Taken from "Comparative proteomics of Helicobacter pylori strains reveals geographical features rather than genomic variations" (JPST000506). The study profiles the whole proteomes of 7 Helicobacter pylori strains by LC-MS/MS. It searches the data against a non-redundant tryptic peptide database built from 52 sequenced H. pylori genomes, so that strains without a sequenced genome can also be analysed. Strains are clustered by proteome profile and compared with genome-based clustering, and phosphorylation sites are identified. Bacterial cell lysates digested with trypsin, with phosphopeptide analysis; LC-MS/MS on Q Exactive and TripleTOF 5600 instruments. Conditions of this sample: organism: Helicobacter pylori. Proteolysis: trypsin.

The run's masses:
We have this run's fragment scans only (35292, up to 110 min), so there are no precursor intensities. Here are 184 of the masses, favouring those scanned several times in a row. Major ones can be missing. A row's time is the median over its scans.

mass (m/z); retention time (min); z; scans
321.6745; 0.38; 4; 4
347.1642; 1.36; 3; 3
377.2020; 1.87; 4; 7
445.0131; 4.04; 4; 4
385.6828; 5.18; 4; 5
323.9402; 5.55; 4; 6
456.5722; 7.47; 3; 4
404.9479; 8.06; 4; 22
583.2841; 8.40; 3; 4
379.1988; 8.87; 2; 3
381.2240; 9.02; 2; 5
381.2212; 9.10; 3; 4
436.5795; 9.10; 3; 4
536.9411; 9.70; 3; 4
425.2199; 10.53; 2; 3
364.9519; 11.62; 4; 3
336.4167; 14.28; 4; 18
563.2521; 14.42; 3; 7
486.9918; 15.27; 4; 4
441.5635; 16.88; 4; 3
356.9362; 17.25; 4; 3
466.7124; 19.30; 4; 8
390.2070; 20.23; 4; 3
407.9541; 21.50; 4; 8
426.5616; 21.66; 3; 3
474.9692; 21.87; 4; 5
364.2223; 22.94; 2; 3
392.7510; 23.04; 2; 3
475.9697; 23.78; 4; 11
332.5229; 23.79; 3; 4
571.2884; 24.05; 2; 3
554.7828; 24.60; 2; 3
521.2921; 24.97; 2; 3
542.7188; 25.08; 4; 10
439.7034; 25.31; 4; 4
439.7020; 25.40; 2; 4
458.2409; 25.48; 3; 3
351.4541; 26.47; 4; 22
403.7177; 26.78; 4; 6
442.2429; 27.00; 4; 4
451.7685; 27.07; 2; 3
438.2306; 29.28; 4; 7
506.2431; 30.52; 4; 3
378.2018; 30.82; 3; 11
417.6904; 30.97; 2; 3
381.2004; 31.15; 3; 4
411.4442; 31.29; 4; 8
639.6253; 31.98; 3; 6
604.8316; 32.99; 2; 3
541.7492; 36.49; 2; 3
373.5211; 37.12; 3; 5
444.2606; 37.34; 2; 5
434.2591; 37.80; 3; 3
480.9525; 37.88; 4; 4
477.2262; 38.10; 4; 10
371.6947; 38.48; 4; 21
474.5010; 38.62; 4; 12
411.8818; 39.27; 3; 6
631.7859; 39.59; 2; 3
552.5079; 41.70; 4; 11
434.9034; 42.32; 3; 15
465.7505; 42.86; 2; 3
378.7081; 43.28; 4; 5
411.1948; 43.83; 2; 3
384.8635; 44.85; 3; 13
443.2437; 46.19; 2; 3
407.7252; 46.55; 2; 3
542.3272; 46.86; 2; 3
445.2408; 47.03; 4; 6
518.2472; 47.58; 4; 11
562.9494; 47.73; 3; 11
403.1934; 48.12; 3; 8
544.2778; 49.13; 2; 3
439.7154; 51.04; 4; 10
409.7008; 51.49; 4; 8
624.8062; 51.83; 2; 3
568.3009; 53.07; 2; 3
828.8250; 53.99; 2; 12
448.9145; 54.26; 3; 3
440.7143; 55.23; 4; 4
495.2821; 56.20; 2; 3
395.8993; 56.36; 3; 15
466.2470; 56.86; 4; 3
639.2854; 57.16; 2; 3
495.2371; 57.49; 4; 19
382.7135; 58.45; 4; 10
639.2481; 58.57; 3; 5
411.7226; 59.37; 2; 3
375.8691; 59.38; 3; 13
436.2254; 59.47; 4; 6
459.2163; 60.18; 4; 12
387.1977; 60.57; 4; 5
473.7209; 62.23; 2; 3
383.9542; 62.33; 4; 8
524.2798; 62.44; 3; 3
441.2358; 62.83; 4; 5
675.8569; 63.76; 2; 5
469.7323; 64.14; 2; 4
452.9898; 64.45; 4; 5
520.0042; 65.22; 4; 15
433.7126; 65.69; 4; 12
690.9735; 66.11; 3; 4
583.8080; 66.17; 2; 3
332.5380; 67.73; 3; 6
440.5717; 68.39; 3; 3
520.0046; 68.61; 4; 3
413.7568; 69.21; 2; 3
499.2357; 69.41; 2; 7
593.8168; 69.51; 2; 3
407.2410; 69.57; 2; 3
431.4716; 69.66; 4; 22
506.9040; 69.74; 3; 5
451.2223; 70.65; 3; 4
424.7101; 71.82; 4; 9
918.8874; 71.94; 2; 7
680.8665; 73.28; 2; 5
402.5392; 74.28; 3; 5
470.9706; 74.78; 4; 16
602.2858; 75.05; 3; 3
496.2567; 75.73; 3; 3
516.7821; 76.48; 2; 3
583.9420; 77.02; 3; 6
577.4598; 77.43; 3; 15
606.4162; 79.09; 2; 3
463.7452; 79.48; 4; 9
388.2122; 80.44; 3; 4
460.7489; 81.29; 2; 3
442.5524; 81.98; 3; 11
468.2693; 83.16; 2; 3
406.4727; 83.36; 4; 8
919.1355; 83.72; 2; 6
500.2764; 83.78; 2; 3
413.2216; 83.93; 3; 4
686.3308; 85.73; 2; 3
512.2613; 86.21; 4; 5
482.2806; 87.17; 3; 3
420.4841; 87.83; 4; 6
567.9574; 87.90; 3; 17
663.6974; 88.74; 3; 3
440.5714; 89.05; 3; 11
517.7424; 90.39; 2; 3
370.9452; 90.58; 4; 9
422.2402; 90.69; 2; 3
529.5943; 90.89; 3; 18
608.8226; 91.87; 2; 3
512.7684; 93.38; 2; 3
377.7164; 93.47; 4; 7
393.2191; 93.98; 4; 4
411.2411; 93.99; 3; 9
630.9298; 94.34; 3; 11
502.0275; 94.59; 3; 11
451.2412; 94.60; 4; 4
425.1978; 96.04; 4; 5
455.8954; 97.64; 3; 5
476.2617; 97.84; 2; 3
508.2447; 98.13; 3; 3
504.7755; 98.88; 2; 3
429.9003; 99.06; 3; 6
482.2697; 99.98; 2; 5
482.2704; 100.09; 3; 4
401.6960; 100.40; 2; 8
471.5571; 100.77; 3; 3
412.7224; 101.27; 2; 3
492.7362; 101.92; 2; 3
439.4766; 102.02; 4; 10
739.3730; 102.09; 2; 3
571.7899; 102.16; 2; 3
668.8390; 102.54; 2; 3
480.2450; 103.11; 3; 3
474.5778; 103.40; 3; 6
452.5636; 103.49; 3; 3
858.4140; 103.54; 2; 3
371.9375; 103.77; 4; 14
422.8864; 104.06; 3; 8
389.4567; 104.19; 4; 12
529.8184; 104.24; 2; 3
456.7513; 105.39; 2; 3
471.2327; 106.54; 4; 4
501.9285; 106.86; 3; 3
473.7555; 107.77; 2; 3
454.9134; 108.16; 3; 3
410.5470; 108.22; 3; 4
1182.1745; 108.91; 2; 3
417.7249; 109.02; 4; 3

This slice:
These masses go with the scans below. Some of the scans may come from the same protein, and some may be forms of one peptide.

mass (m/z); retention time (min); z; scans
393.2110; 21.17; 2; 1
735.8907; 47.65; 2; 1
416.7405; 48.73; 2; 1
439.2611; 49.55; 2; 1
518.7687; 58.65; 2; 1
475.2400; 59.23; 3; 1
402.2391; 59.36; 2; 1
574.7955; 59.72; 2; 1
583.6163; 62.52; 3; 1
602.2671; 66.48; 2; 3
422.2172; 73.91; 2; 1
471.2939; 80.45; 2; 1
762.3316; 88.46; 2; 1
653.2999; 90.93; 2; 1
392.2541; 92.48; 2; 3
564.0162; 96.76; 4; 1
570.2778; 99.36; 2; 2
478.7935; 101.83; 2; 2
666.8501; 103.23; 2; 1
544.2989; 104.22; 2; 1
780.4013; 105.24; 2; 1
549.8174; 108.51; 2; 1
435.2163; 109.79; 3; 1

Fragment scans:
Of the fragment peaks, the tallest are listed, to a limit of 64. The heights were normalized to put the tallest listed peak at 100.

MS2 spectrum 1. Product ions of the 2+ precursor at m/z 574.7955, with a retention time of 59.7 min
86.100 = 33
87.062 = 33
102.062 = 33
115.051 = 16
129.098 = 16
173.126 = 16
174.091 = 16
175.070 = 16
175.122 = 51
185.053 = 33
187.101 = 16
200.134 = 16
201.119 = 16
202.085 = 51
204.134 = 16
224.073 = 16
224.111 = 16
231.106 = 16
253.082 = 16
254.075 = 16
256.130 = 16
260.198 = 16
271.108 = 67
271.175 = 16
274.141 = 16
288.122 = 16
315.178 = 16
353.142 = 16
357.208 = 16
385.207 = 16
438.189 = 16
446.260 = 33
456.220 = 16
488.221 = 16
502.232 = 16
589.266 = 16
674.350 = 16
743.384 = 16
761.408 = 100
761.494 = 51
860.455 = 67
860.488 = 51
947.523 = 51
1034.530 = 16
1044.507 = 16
Likeliest peptide: NSSVSVESAIR (prob. 0.99)
Ion assignments:
175.122 → y1
446.260 → y4
761.408 → y7
860.488 → y8
947.523 → y9
1034.530 → y10
202.085 → b2
271.175 → y2-NH3
743.384 → y7-H2O
185.053 → b2-NH3
271.108 → b3-H2O
174.091 → a2
175.070 → internal SS
256.130 → internal SSV-H2O
274.141 → internal SSV
288.122 → internal ESA

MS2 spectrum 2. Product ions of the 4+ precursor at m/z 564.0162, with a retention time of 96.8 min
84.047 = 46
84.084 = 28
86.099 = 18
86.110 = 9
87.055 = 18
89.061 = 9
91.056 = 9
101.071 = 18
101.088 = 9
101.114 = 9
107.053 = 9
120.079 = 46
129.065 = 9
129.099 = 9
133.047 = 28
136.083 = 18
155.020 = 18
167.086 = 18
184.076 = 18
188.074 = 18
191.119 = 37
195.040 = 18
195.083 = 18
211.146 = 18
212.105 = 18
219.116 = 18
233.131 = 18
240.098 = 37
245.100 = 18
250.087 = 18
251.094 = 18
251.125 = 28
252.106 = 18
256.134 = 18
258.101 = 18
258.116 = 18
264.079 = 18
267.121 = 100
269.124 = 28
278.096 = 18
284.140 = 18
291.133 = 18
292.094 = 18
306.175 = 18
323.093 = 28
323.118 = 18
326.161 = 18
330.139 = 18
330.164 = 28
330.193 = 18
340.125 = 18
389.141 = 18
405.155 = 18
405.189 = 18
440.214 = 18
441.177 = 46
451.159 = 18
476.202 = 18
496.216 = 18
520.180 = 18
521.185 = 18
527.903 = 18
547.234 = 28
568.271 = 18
Likeliest peptide: unknown

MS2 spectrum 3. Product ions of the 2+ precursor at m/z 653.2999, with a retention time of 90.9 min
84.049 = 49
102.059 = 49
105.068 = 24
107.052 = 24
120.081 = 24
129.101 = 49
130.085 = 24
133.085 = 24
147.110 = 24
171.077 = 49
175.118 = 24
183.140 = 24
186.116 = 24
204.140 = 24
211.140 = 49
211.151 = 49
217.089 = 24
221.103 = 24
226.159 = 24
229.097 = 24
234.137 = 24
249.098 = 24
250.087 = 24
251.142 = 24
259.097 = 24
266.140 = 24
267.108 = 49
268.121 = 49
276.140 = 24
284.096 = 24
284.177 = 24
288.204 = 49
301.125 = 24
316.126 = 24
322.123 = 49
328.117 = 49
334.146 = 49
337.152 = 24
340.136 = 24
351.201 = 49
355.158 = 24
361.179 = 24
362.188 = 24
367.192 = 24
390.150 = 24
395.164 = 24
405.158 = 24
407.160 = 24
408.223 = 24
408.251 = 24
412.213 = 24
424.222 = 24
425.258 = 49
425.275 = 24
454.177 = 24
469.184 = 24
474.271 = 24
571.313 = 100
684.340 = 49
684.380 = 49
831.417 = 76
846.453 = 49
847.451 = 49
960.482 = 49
Likeliest peptide: ESEEFMQHLR (prob. 0.99)
Ion assignments:
175.118 → y1
288.204 → y2
425.258 → y3
684.380 → y5
831.417 → y6
960.482 → y7
217.089 → b2
408.223 → y3-NH3
328.117 → b3-H2O
102.059 → a1
120.081 → Imm-F

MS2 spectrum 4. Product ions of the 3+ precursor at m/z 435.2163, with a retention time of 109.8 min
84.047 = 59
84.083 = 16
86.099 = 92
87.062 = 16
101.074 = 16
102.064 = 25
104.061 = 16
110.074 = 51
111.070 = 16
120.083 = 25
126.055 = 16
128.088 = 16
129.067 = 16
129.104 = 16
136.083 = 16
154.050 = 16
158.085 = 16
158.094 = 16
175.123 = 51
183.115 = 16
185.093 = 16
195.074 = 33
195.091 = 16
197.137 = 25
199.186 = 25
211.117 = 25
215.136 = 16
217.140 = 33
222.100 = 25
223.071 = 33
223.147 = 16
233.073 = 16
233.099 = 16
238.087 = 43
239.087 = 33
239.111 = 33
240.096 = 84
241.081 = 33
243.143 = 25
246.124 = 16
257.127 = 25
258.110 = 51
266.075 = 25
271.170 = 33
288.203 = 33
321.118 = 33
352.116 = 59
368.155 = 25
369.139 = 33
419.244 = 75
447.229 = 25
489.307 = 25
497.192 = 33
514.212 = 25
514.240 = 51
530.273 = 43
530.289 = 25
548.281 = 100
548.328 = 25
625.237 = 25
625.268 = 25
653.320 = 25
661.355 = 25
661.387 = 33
Likeliest peptide: QQEEQLEMLR (prob. 0.99)
Ion assignments:
175.123 → y1
288.203 → y2
419.244 → y3
548.281 → y4
661.355 → y5
257.127 → b2
158.094 → y1-NH3
271.170 → y2-NH3
530.273 → y4-H2O
239.111 → b2-H2O
240.096 → b2-NH3
368.155 → b3-H2O
369.139 → b3-NH3
497.192 → b4-H2O
625.268 → b5-H2O
101.074 → a1
84.047 → Imm-E-H2O

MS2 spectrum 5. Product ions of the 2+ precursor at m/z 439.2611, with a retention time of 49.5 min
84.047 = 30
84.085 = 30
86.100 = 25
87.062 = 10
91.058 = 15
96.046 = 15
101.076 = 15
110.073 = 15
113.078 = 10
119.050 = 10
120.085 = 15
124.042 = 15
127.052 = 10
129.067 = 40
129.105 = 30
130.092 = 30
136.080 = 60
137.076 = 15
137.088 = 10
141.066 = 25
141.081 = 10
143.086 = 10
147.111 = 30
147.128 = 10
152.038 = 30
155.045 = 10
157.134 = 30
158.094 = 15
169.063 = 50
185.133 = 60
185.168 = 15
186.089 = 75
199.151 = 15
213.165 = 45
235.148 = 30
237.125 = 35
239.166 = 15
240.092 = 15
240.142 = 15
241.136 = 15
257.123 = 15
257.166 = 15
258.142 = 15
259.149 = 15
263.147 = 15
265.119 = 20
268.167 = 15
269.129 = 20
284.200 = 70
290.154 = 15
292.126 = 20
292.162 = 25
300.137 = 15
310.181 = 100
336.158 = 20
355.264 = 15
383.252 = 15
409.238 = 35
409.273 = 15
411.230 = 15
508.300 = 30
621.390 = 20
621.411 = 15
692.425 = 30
Likeliest peptide: GQALVVYK (prob. 0.99)
Ion assignments:
147.111 → y1
310.181 → y2
409.238 → y3
508.300 → y4
621.390 → y5
692.425 → y6
186.089 → b2
257.123 → b3
292.162 → y2-H2O
169.063 → b2-NH3
240.092 → b3-NH3
158.094 → a2

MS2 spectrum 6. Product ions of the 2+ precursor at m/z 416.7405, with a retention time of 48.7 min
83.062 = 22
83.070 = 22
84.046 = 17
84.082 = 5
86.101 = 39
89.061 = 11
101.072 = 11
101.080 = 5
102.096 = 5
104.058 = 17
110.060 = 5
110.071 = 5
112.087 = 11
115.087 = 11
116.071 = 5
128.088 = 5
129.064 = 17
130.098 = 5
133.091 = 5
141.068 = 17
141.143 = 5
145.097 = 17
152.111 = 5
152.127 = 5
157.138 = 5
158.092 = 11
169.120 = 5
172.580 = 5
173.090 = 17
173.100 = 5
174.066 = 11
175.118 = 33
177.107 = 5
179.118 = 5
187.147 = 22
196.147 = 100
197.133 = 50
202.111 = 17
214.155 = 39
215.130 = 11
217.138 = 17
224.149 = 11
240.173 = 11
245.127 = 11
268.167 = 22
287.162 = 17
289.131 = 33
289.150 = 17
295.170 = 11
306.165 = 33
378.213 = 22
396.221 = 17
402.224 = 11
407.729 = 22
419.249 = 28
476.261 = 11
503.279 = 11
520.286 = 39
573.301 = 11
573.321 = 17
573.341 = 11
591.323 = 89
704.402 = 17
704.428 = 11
Likeliest peptide: QIATIMR (prob. 0.99)
Ion assignments:
175.118 → y1
306.165 → y2
419.249 → y3
520.286 → y4
591.323 → y5
704.402 → y6
158.092 → y1-NH3
289.131 → y2-NH3
402.224 → y3-NH3
573.321 → y5-H2O
287.162 → y5-H2O(2+)
295.170 → b3-H2O
396.221 → b4-H2O
101.072 → a1
214.155 → a2
407.729 → precursor-H2O(2+)
84.046 → Imm-Q-NH3
112.087 → Imm-R-NH3

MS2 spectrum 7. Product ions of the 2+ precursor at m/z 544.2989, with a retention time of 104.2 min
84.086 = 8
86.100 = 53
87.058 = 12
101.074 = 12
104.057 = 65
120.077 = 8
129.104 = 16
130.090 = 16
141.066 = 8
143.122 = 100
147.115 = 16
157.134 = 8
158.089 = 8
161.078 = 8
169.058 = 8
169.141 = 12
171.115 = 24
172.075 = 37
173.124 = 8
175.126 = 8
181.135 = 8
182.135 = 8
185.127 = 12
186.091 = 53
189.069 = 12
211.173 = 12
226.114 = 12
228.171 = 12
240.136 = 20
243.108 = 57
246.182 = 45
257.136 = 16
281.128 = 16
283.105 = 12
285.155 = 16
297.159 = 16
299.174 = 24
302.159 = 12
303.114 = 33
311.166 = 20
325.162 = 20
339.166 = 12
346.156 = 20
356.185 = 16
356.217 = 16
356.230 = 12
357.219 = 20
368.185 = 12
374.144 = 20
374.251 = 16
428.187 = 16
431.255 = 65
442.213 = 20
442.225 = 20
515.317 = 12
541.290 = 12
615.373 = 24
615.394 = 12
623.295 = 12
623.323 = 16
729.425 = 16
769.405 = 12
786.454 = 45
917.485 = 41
Likeliest peptide: GIMGNAIGQVK (prob. 0.99)
Ion assignments:
147.115 → y1
246.182 → y2
374.251 → y3
431.255 → y4
615.373 → y6
729.425 → y7
786.454 → y8
917.485 → y9
171.115 → b2
302.159 → b3
129.104 → y1-H2O
130.090 → y1-NH3
228.171 → y2-H2O
356.230 → y3-H2O
357.219 → y3-NH3
769.405 → y8-NH3
143.122 → a2
243.108 → internal GNA
285.155 → internal GQV
299.174 → internal NAI
303.114 → internal MGN
86.100 → Imm-L/I
87.058 → Imm-N
101.074 → Imm-Q

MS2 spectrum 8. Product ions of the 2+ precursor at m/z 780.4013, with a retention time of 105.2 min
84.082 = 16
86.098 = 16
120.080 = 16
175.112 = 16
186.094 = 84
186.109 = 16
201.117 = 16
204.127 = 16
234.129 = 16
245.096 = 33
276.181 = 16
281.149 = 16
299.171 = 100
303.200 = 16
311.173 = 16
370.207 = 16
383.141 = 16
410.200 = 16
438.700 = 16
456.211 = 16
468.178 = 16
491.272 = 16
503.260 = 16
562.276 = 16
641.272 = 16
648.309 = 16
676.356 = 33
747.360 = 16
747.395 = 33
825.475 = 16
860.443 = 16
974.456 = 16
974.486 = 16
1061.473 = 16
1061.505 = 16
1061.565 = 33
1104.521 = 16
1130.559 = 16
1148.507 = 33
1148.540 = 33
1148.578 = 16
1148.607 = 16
Likeliest peptide: ANLISSNIANANTTR (prob. 0.99)
Ion assignments:
175.112 → y1
491.272 → y4
562.276 → y5
676.356 → y6
747.360 → y7
860.443 → y8
974.486 → y9
1061.505 → y10
1148.578 → y11
186.094 → b2
299.171 → b3
1130.559 → y11-H2O
281.149 → b3-H2O
370.207 → internal IANA
86.098 → Imm-L/I

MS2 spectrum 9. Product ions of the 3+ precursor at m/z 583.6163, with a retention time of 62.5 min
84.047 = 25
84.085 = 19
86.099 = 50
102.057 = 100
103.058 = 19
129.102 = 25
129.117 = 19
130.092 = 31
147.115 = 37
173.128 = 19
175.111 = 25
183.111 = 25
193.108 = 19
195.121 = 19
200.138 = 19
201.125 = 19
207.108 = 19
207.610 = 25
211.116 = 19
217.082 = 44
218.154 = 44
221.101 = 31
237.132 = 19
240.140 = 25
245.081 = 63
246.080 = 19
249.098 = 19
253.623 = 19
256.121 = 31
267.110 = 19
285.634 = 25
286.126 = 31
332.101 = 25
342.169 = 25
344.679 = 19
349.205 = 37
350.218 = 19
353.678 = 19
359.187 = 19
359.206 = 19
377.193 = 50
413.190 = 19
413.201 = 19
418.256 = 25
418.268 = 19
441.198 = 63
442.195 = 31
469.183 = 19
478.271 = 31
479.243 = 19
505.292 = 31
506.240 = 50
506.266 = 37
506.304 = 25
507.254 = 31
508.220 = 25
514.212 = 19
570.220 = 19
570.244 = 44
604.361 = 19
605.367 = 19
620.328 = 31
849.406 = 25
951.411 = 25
Likeliest peptide: no peptide assigned

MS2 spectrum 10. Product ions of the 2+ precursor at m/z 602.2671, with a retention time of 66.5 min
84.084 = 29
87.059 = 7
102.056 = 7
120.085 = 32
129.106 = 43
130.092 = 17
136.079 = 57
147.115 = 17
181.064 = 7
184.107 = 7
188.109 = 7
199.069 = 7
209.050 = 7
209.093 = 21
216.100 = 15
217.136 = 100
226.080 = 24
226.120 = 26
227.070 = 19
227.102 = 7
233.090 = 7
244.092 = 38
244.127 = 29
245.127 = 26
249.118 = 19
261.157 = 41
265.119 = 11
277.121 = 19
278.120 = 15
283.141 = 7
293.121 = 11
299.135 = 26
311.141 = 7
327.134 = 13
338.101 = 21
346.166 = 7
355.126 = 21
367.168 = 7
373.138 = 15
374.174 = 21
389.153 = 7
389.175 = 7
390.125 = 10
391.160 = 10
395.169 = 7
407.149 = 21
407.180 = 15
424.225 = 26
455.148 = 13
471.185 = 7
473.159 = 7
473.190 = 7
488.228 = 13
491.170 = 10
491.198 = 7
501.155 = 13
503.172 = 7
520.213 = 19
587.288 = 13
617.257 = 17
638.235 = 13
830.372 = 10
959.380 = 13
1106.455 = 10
Likeliest peptide: unknown

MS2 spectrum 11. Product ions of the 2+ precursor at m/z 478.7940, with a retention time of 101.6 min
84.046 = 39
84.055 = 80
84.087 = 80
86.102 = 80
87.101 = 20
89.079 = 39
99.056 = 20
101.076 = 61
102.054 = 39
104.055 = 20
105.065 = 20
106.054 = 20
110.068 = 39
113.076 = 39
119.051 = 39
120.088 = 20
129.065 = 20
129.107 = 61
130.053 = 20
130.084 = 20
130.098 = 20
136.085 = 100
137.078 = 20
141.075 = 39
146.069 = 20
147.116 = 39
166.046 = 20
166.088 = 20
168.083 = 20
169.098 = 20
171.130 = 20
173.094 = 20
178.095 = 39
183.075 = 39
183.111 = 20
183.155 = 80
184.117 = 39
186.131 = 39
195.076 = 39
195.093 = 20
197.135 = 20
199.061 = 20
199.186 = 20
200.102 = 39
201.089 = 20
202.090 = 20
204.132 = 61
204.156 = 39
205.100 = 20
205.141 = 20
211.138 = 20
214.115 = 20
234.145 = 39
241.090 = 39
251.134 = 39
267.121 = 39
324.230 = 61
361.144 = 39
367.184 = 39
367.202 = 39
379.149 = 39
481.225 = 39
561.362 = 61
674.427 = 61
Likeliest peptide: NAPLITLSK (prob. 0.90)
Ion assignments:
147.116 → y1
234.145 → y2
561.362 → y5
674.427 → y6
130.084 → y1-NH3
168.083 → b2-H2O

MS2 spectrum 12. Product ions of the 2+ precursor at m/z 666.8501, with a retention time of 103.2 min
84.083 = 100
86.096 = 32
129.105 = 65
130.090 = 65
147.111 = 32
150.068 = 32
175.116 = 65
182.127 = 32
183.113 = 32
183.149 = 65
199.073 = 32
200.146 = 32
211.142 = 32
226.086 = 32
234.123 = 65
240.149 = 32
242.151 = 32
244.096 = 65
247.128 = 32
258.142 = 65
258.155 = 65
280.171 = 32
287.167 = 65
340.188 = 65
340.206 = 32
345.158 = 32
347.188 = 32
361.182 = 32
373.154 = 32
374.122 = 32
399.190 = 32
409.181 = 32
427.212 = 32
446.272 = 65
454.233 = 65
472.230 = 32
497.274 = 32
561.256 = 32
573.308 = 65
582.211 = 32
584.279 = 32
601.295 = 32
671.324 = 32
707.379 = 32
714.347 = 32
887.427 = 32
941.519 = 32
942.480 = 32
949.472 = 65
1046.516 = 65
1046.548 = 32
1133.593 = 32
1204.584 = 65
Likeliest peptide: KASPIENFVAEK (prob. 0.99)
Ion assignments:
147.111 → y1
347.188 → y3
446.272 → y4
707.379 → y6
949.472 → y8
1046.548 → y9
1133.593 → y10
1204.584 → y11
200.146 → b2
287.167 → b3
887.427 → b8
130.090 → y1-NH3
258.142 → y2-H2O
182.127 → b2-H2O
183.113 → b2-NH3
340.188 → internal PIE
361.182 → internal NFV
427.212 → internal SPIE
601.295 → internal PIENF
86.096 → Imm-L/I

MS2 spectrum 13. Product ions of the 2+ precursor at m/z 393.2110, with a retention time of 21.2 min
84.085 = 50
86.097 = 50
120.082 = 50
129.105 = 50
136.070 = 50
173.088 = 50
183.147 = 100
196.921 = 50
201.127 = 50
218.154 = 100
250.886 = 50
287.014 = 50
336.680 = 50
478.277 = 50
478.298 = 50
Likeliest peptide: KIEQNGP (prob. 0.60); none of these (prob. 0.40)
Ion assignments:
173.088 → y2
86.097 → Imm-L/I

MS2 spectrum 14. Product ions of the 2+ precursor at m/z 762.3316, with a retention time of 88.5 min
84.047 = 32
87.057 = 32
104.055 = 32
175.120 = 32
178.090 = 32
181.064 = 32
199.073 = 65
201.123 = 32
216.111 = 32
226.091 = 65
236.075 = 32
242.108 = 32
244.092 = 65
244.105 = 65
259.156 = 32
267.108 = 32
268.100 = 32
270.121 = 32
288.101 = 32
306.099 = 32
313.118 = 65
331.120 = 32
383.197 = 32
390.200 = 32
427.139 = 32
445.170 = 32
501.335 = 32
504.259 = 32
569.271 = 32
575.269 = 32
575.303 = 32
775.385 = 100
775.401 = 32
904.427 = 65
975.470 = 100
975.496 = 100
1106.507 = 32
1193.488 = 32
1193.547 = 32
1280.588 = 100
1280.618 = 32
Likeliest peptide: NESSMAESIANNTR (prob. 0.99)
Ion assignments:
175.120 → y1
390.200 → y3
504.259 → y4
575.303 → y5
775.401 → y7
904.427 → y8
975.496 → y9
1106.507 → y10
1193.547 → y11
1280.588 → y12
244.092 → b2
331.120 → b3
226.091 → b2-H2O
313.118 → b3-H2O
87.057 → a1
201.123 → internal SI
104.055 → Imm-M

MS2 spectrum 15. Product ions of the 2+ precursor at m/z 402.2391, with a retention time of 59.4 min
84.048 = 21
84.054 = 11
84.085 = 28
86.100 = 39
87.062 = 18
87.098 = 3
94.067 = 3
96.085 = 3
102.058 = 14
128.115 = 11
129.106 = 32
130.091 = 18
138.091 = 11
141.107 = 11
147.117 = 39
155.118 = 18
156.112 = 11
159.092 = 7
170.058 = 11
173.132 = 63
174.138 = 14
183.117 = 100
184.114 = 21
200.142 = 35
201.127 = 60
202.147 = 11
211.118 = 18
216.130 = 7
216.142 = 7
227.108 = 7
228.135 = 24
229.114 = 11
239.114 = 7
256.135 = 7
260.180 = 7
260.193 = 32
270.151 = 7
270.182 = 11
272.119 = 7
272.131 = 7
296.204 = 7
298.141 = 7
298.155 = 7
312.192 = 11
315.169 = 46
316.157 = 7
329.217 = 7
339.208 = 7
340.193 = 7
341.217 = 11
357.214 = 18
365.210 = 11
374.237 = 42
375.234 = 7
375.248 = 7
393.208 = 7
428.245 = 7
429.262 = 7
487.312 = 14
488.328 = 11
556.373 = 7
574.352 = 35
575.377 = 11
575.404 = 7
Likeliest peptide: EVSINIK at M+1 (prob. 0.50); EVSLNLK at M+1 (prob. 0.50)
I/L variants: identical fragment masses.
Ion assignments for the leading candidate:
147.117 → y1
260.193 → y2
374.237 → y3
487.312 → y4
574.352 → y5
229.114 → b2
316.157 → b3
130.091 → y1-NH3
357.214 → y3-NH3
298.141 → b3-H2O
102.058 → a1
201.127 → a2
393.208 → precursor-NH3(2+)
315.169 → internal SIN
341.217 → internal INI
428.245 → internal SINI
375.234 → y3 M+1

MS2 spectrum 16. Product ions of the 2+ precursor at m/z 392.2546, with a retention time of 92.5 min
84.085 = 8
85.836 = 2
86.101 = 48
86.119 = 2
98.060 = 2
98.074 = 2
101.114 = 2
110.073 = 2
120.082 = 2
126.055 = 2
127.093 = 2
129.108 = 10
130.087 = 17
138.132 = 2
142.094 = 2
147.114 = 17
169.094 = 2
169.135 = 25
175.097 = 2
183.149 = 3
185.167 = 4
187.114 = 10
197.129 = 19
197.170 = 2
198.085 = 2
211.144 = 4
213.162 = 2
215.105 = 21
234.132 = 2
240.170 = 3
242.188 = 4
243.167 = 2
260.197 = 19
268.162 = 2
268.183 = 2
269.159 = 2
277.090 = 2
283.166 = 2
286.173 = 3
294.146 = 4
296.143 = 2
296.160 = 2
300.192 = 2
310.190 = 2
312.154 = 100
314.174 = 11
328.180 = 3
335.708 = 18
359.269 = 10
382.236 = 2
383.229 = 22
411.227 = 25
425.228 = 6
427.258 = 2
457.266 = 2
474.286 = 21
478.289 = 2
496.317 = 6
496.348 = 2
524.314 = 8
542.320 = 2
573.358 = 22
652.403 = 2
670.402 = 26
Likeliest peptide: IPVDVLK (prob. 0.50); IPVDVIK (prob. 0.50)
I/L variants: identical fragment masses.
Ion assignments for the leading candidate:
147.114 → y1
260.197 → y2
359.269 → y3
474.286 → y4
573.358 → y5
670.402 → y6
335.708 → y6(2+)
211.144 → b2
425.228 → b4
524.314 → b5
130.087 → y1-NH3
242.188 → y2-H2O
243.167 → y2-NH3
457.266 → y4-NH3
652.403 → y6-H2O
183.149 → a2
496.317 → a5
312.154 → internal PVD
314.174 → internal VDV
328.180 → internal DVL
411.227 → internal PVDV
427.258 → internal VDVL

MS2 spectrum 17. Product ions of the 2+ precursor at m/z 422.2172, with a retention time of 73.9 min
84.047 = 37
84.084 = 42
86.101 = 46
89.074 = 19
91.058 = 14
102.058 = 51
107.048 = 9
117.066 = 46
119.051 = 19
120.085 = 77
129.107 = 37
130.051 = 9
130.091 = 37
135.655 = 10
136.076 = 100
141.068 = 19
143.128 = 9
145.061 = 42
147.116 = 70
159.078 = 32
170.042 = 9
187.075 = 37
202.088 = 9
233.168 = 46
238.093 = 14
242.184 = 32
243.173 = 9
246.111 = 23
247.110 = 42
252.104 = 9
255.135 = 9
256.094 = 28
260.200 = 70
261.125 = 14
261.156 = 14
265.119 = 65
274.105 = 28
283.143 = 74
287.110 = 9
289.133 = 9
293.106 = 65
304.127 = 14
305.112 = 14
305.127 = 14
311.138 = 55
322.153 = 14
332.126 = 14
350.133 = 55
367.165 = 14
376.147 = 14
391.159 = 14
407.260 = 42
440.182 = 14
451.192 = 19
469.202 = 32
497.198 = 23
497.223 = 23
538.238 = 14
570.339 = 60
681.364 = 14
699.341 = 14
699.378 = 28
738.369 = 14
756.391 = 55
Likeliest peptide: SGEYFIK (prob. 0.99)
Ion assignments:
147.116 → y1
260.200 → y2
407.260 → y3
570.339 → y4
699.378 → y5
756.391 → y6
145.061 → b2
274.105 → b3
129.107 → y1-H2O
130.091 → y1-NH3
242.184 → y2-H2O
243.173 → y2-NH3
681.364 → y5-H2O
738.369 → y6-H2O
256.094 → b3-H2O
117.066 → a2
246.111 → a3
332.126 → internal GEY-H2O
350.133 → internal GEY
440.182 → internal EYF
84.047 → Imm-E-H2O
84.084 → Imm-K-NH3
102.058 → Imm-E
120.085 → Imm-F
136.076 → Imm-Y

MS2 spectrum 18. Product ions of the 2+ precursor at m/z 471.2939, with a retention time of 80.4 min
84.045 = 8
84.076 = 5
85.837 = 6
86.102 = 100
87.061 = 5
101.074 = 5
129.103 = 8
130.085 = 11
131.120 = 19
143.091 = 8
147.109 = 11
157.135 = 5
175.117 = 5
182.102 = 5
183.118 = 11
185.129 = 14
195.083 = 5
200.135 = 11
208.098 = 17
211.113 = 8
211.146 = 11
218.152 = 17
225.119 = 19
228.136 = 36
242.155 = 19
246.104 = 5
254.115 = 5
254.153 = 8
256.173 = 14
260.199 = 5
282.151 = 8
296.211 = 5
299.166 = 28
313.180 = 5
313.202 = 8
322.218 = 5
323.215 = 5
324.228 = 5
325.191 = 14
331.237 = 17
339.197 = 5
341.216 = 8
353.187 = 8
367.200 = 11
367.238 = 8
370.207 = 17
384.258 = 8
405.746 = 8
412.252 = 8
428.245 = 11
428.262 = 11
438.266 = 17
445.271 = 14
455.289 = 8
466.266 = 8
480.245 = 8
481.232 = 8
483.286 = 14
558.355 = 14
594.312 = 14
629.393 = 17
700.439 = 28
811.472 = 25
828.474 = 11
Likeliest peptide: LQAALNLAK (prob. 0.99)
Ion assignments:
147.109 → y1
218.152 → y2
331.237 → y3
445.271 → y4
558.355 → y5
629.393 → y6
700.439 → y7
828.474 → y8
242.155 → b2
313.180 → b3
129.103 → y1-H2O
130.085 → y1-NH3
200.135 → y2-H2O
428.245 → y4-NH3
811.472 → y8-NH3
225.119 → b2-NH3
367.200 → b4-NH3
594.312 → b6-NH3
299.166 → internal ALN
341.216 → internal LNL
370.207 → internal AALN
412.252 → internal ALNL
84.045 → Imm-Q-NH3

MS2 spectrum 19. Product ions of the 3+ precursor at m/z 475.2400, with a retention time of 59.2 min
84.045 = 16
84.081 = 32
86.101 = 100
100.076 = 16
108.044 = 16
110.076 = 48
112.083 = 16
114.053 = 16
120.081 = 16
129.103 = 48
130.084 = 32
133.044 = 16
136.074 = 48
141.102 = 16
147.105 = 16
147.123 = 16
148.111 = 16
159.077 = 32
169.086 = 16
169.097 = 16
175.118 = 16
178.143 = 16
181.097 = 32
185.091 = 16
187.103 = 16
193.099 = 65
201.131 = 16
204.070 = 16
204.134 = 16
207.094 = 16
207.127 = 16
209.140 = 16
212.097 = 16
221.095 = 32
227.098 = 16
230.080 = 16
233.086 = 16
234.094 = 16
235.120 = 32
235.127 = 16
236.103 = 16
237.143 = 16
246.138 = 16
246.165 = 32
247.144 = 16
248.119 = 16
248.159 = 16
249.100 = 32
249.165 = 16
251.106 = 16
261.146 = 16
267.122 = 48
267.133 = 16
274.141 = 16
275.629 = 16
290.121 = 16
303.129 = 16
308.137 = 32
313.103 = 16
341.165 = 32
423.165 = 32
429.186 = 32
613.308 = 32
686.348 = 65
Likeliest peptide: IGYLYQHAETTK (prob. 0.60); none of these (prob. 0.40)
Ion assignments:
248.159 → y2
686.348 → y6
129.103 → y1-H2O
130.084 → y1-NH3
84.045 → Imm-E-H2O
84.081 → Imm-K-NH3
136.074 → Imm-Y

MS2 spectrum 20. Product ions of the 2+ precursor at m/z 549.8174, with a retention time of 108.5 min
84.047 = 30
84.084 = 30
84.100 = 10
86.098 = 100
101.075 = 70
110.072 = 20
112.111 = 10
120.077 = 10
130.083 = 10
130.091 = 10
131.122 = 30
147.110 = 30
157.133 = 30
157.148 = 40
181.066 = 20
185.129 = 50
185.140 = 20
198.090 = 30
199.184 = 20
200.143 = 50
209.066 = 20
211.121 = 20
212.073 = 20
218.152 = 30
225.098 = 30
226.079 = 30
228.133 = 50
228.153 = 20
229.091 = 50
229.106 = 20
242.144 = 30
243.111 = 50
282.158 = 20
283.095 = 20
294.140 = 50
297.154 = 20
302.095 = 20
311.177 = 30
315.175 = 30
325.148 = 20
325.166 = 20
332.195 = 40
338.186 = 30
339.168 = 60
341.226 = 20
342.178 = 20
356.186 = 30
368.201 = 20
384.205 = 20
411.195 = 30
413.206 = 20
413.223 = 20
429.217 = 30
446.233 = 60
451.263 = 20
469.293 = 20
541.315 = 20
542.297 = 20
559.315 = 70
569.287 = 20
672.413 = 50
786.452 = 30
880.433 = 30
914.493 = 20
Likeliest peptide: ALQNILNNAK (prob. 0.99)
Ion assignments:
147.110 → y1
218.152 → y2
332.195 → y3
446.233 → y4
559.315 → y5
672.413 → y6
786.452 → y7
914.493 → y8
185.129 → b2
130.083 → y1-NH3
200.143 → y2-H2O
315.175 → y3-NH3
429.217 → y4-NH3
542.297 → y5-NH3
157.133 → a2
541.315 → precursor-NH3(2+)
342.178 → internal LNN
84.047 → Imm-Q-NH3
86.098 → Imm-L/I

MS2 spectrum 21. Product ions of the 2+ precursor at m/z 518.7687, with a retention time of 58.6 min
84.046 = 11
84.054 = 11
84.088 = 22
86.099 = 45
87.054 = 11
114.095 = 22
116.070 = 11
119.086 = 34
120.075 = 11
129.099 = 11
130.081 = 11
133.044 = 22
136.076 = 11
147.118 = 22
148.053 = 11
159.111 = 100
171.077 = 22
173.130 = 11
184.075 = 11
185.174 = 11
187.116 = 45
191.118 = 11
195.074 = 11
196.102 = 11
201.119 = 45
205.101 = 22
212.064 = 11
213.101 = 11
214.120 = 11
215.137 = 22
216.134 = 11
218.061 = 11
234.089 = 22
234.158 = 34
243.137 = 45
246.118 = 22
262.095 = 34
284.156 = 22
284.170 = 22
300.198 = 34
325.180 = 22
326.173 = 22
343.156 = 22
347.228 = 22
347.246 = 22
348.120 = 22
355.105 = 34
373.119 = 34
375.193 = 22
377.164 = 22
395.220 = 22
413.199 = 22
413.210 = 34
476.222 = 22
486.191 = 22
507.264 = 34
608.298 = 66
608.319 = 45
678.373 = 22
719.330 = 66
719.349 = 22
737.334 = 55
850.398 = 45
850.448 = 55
Likeliest peptide: SVLETC[Carbamidomethyl]ISK (prob. 0.99)
Ion assignments:
147.118 → y1
347.228 → y3
507.264 → y4
608.298 → y5
737.334 → y6
850.448 → y7
187.116 → b2
300.198 → b3
216.134 → y2-H2O
719.330 → y6-H2O
159.111 → a2
84.046 → Imm-E-H2O
86.099 → Imm-L/I
133.044 → Imm-C(cam)

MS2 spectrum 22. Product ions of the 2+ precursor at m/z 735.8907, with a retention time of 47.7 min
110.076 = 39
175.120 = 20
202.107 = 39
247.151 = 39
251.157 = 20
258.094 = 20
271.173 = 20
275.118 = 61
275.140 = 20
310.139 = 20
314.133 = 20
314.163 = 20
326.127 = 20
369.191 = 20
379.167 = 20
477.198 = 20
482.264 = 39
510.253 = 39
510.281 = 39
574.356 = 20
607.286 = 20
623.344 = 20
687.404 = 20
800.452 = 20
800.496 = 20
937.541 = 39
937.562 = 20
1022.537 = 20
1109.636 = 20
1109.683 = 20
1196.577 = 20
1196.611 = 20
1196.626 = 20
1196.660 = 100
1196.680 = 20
Likeliest peptide: HHSATHLLQSALR (prob. 0.99)
Ion assignments:
175.120 → y1
687.404 → y6
800.496 → y7
937.562 → y8
1109.636 → y10
1196.680 → y11
275.118 → b2
271.173 → y2-NH3

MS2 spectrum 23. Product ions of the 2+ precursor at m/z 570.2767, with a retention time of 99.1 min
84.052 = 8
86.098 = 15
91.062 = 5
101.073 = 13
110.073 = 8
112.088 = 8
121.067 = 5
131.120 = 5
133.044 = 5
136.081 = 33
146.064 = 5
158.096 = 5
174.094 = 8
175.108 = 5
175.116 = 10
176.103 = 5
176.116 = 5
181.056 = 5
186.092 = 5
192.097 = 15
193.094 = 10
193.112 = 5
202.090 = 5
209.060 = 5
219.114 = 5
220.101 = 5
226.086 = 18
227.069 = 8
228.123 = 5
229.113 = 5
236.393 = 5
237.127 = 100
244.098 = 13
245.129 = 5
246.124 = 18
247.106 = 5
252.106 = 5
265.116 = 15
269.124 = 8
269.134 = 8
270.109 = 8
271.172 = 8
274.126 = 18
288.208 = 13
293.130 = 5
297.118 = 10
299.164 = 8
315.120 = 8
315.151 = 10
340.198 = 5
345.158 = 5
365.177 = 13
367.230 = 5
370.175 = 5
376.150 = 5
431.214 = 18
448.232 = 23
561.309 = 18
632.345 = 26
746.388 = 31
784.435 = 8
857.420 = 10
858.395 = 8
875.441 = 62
Likeliest peptide: TYENAIC[Carbamidomethyl]LR (prob. 0.99)
Ion assignments:
175.116 → y1
288.208 → y2
448.232 → y3
561.309 → y4
632.345 → y5
746.388 → y6
875.441 → y7
265.116 → b2
158.096 → y1-NH3
271.172 → y2-NH3
431.214 → y3-NH3
365.177 → y6-NH3(2+)
857.420 → y7-H2O
858.395 → y7-NH3
247.106 → b2-H2O
376.150 → b3-H2O
237.127 → a2
299.164 → internal NAI
345.158 → internal AIC[Carbamidomethyl]
86.098 → Imm-L/I
112.088 → Imm-R-NH3
133.044 → Imm-C(cam)

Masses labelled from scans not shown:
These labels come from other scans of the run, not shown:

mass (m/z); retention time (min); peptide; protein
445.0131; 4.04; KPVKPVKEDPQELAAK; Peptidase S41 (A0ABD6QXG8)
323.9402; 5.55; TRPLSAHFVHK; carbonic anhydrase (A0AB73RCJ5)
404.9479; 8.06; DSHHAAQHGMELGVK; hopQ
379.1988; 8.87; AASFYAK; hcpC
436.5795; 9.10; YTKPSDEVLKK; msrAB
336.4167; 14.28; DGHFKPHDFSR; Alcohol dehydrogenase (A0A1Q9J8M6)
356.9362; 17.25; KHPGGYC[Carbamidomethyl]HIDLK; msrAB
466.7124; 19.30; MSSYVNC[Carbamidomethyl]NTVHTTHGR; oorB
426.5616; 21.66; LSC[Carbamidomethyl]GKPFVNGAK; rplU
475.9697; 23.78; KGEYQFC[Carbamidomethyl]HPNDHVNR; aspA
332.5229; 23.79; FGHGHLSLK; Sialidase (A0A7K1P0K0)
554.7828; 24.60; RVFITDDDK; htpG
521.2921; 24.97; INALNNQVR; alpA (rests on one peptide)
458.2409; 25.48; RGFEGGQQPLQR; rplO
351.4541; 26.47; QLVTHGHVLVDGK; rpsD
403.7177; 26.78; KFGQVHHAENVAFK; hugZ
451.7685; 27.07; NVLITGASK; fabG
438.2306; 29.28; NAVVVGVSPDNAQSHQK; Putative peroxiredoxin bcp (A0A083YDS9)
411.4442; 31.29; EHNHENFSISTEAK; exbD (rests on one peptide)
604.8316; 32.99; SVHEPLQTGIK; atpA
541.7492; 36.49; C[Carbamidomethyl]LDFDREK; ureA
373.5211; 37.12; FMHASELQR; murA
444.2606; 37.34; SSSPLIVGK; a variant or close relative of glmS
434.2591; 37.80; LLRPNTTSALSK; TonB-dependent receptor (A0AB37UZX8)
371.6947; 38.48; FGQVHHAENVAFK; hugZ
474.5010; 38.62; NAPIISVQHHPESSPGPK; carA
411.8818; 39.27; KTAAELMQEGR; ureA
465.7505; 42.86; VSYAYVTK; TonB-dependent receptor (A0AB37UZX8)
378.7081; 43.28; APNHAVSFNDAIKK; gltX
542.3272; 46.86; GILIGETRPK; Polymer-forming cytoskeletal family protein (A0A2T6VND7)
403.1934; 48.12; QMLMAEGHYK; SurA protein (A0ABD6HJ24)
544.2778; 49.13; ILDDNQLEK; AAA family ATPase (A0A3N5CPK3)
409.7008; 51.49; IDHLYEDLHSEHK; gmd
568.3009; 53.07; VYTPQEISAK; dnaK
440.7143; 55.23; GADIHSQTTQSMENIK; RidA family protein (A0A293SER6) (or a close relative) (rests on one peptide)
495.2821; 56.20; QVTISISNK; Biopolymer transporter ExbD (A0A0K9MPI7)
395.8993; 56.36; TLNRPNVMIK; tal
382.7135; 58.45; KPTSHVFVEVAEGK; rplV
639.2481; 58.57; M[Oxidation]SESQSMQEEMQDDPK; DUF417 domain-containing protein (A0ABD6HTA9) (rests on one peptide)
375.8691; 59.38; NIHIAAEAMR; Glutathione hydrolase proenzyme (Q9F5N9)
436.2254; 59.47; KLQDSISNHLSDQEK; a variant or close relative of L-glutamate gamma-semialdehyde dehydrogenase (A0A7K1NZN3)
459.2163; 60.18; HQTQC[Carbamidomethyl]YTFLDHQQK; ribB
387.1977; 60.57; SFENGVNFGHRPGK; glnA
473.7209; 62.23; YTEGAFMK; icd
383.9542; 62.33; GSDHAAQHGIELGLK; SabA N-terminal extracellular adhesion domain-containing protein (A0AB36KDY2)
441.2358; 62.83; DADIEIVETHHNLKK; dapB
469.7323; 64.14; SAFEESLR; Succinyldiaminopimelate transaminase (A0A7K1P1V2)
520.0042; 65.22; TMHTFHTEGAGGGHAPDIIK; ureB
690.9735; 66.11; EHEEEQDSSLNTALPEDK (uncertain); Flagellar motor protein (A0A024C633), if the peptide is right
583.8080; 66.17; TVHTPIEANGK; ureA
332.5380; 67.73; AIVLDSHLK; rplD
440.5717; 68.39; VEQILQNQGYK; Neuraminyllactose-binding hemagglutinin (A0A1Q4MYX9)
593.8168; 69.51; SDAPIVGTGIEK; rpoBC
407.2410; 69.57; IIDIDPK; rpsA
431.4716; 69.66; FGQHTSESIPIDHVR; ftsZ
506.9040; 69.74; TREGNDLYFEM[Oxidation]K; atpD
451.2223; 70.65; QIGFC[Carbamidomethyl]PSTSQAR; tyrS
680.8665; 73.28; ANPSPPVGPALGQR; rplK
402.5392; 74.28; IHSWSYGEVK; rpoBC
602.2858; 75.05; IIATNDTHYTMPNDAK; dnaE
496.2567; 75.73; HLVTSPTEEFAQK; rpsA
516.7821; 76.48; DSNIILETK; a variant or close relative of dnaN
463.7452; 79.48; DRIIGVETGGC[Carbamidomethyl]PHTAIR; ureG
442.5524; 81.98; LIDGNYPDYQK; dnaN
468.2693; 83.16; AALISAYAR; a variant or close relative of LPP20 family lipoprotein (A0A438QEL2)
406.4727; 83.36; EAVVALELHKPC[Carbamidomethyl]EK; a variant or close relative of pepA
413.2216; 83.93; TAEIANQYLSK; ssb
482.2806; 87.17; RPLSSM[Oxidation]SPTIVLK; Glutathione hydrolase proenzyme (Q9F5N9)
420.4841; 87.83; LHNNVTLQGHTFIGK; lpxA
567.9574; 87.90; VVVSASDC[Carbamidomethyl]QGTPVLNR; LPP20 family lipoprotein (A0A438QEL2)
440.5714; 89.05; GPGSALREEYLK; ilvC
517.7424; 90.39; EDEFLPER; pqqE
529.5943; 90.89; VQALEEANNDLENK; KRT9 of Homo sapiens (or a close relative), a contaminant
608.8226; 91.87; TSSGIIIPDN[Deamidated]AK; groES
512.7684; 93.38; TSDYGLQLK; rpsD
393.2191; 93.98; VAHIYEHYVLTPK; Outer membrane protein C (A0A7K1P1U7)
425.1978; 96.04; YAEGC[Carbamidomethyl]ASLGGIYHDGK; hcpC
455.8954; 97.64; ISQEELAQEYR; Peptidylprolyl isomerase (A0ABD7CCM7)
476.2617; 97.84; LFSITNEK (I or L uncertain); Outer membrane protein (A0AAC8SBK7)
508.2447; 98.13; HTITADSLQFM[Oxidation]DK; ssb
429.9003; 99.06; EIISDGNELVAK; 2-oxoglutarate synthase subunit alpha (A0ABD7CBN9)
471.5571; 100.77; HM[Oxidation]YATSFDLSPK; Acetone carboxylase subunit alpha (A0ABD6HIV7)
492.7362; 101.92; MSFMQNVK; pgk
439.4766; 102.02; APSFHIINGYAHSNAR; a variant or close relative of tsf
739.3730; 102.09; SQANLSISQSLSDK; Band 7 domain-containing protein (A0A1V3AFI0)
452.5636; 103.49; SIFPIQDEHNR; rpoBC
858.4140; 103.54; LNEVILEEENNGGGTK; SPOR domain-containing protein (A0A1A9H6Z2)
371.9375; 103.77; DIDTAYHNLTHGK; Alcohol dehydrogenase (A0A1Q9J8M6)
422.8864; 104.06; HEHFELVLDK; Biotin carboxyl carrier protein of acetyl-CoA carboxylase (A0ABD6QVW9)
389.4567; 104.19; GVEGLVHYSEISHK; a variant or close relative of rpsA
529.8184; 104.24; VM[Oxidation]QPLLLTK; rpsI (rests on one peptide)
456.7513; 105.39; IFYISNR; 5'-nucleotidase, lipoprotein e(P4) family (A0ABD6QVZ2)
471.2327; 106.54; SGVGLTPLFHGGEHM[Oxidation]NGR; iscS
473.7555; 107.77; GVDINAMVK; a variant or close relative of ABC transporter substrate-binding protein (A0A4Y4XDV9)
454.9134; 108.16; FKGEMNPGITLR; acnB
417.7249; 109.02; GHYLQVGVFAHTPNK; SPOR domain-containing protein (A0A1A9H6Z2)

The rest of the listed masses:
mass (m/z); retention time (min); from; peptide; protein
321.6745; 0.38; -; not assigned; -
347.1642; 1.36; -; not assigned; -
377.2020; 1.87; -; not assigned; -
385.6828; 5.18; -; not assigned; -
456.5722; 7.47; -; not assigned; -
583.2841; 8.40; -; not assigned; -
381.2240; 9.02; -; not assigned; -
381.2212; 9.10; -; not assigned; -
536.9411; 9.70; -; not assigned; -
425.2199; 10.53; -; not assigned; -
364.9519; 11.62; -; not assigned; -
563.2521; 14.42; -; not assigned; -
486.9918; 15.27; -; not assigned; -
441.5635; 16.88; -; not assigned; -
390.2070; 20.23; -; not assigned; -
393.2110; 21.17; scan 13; KIEQNGP (uncertain); CopG family transcriptional regulator (A0A7G1HLS3), if the peptide is right
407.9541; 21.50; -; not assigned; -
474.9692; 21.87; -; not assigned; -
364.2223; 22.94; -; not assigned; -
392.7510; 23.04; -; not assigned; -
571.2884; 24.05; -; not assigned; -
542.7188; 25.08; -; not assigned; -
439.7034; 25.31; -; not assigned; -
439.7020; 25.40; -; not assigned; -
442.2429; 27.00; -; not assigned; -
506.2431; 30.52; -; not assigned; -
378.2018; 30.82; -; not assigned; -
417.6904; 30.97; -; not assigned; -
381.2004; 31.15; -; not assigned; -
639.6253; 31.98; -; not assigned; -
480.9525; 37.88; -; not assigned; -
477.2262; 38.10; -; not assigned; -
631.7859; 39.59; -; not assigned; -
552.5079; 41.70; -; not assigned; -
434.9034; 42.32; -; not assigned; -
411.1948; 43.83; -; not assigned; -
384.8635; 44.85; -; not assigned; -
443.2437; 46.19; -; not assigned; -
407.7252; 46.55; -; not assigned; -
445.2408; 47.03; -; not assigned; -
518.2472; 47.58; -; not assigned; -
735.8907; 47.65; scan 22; HHSATHLLQSALR; alaS
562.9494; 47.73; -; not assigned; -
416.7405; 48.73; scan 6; QIATIMR; lon
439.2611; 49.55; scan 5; GQALVVYK; mnmA
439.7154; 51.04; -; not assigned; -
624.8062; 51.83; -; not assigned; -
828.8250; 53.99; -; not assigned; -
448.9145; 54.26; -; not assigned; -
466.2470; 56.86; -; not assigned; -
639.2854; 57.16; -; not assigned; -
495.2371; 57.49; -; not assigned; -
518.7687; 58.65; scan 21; SVLETC[Carbamidomethyl]ISK; dnaJ
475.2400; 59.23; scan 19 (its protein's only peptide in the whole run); IGYLYQHAETTK (uncertain); Outer membrane protein (A0A2A6XG98), if the peptide is right (rests on one peptide)
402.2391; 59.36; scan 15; EVSINIK at M+1 (I or L uncertain); fliD (or a close relative)
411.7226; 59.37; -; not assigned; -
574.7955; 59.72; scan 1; NSSVSVESAIR; Type I restriction enzyme endonuclease subunit (A0A4Y4WWB9)
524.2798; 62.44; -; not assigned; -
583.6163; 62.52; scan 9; not assigned; -
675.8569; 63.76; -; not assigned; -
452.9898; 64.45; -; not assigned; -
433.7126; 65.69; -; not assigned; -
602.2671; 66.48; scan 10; not assigned; -
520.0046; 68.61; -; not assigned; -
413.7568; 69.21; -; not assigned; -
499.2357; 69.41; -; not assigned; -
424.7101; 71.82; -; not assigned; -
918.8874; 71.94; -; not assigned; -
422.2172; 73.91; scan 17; SGEYFIK; a variant or close relative of mnmA
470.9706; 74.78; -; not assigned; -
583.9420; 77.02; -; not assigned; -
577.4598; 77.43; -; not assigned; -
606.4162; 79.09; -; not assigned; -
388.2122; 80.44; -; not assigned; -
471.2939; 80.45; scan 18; LQAALNLAK; alaS
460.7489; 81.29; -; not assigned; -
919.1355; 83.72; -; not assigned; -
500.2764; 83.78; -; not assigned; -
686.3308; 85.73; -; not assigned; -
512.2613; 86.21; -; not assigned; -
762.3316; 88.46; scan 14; NESSMAESIANNTR; a variant or close relative of Type I restriction enzyme endonuclease subunit (A0A4Y4WWB9)
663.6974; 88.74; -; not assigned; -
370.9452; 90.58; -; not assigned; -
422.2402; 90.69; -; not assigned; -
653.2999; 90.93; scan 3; ESEEFMQHLR; ABC transporter ATP-binding protein (A0AAC8N1G2)
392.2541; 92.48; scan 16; IPVDVLK (I or L uncertain); iscS
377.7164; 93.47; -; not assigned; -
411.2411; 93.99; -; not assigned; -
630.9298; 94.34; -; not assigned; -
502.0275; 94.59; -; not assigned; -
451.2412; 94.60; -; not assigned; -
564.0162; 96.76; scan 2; not assigned; -
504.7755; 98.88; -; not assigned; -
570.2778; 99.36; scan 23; TYENAIC[Carbamidomethyl]LR; guaA
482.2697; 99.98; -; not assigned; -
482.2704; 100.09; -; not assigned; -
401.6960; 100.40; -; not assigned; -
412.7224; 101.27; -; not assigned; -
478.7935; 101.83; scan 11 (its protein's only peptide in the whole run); NAPLITLSK; acpS (rests on one peptide)
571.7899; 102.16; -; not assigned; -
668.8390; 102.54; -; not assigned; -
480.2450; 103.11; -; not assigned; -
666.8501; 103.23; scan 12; KASPIENFVAEK; secA
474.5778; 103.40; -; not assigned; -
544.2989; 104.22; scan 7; GIMGNAIGQVK; DUF2130 domain-containing protein (A0AAE7TRG5)
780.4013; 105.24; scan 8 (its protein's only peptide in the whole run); ANLISSNIANANTTR; flgC (rests on one peptide)
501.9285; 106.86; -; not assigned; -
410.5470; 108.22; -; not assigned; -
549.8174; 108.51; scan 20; ALQNILNNAK; queE
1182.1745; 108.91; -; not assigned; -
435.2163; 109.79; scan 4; QQEEQLEMLR; DUF2130 domain-containing protein (A0AAE7TRG5)

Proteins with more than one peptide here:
- Scans 1 and 14: 2 peptides of Type I restriction enzyme endonuclease subunit (B0X69_05585, A0A4Y4WWB9) or of its close relatives.
- Scans 4 and 7: 2 peptides of DUF2130 domain-containing protein (HG562_05560, A0AAE7TRG5). These scans cover residues 185-194 and 410-420 of its 433 residues.
- Scans 5 and 17: 2 peptides of tRNA-specific 2-thiouridylase MnmA (mnmA, Q9ZJQ0) or of its close relatives.
- Scans 18 and 22: 2 peptides of Alanine--tRNA ligase (alaS, P56452). These scans cover residues 553-565 and 830-838 of its 847 residues.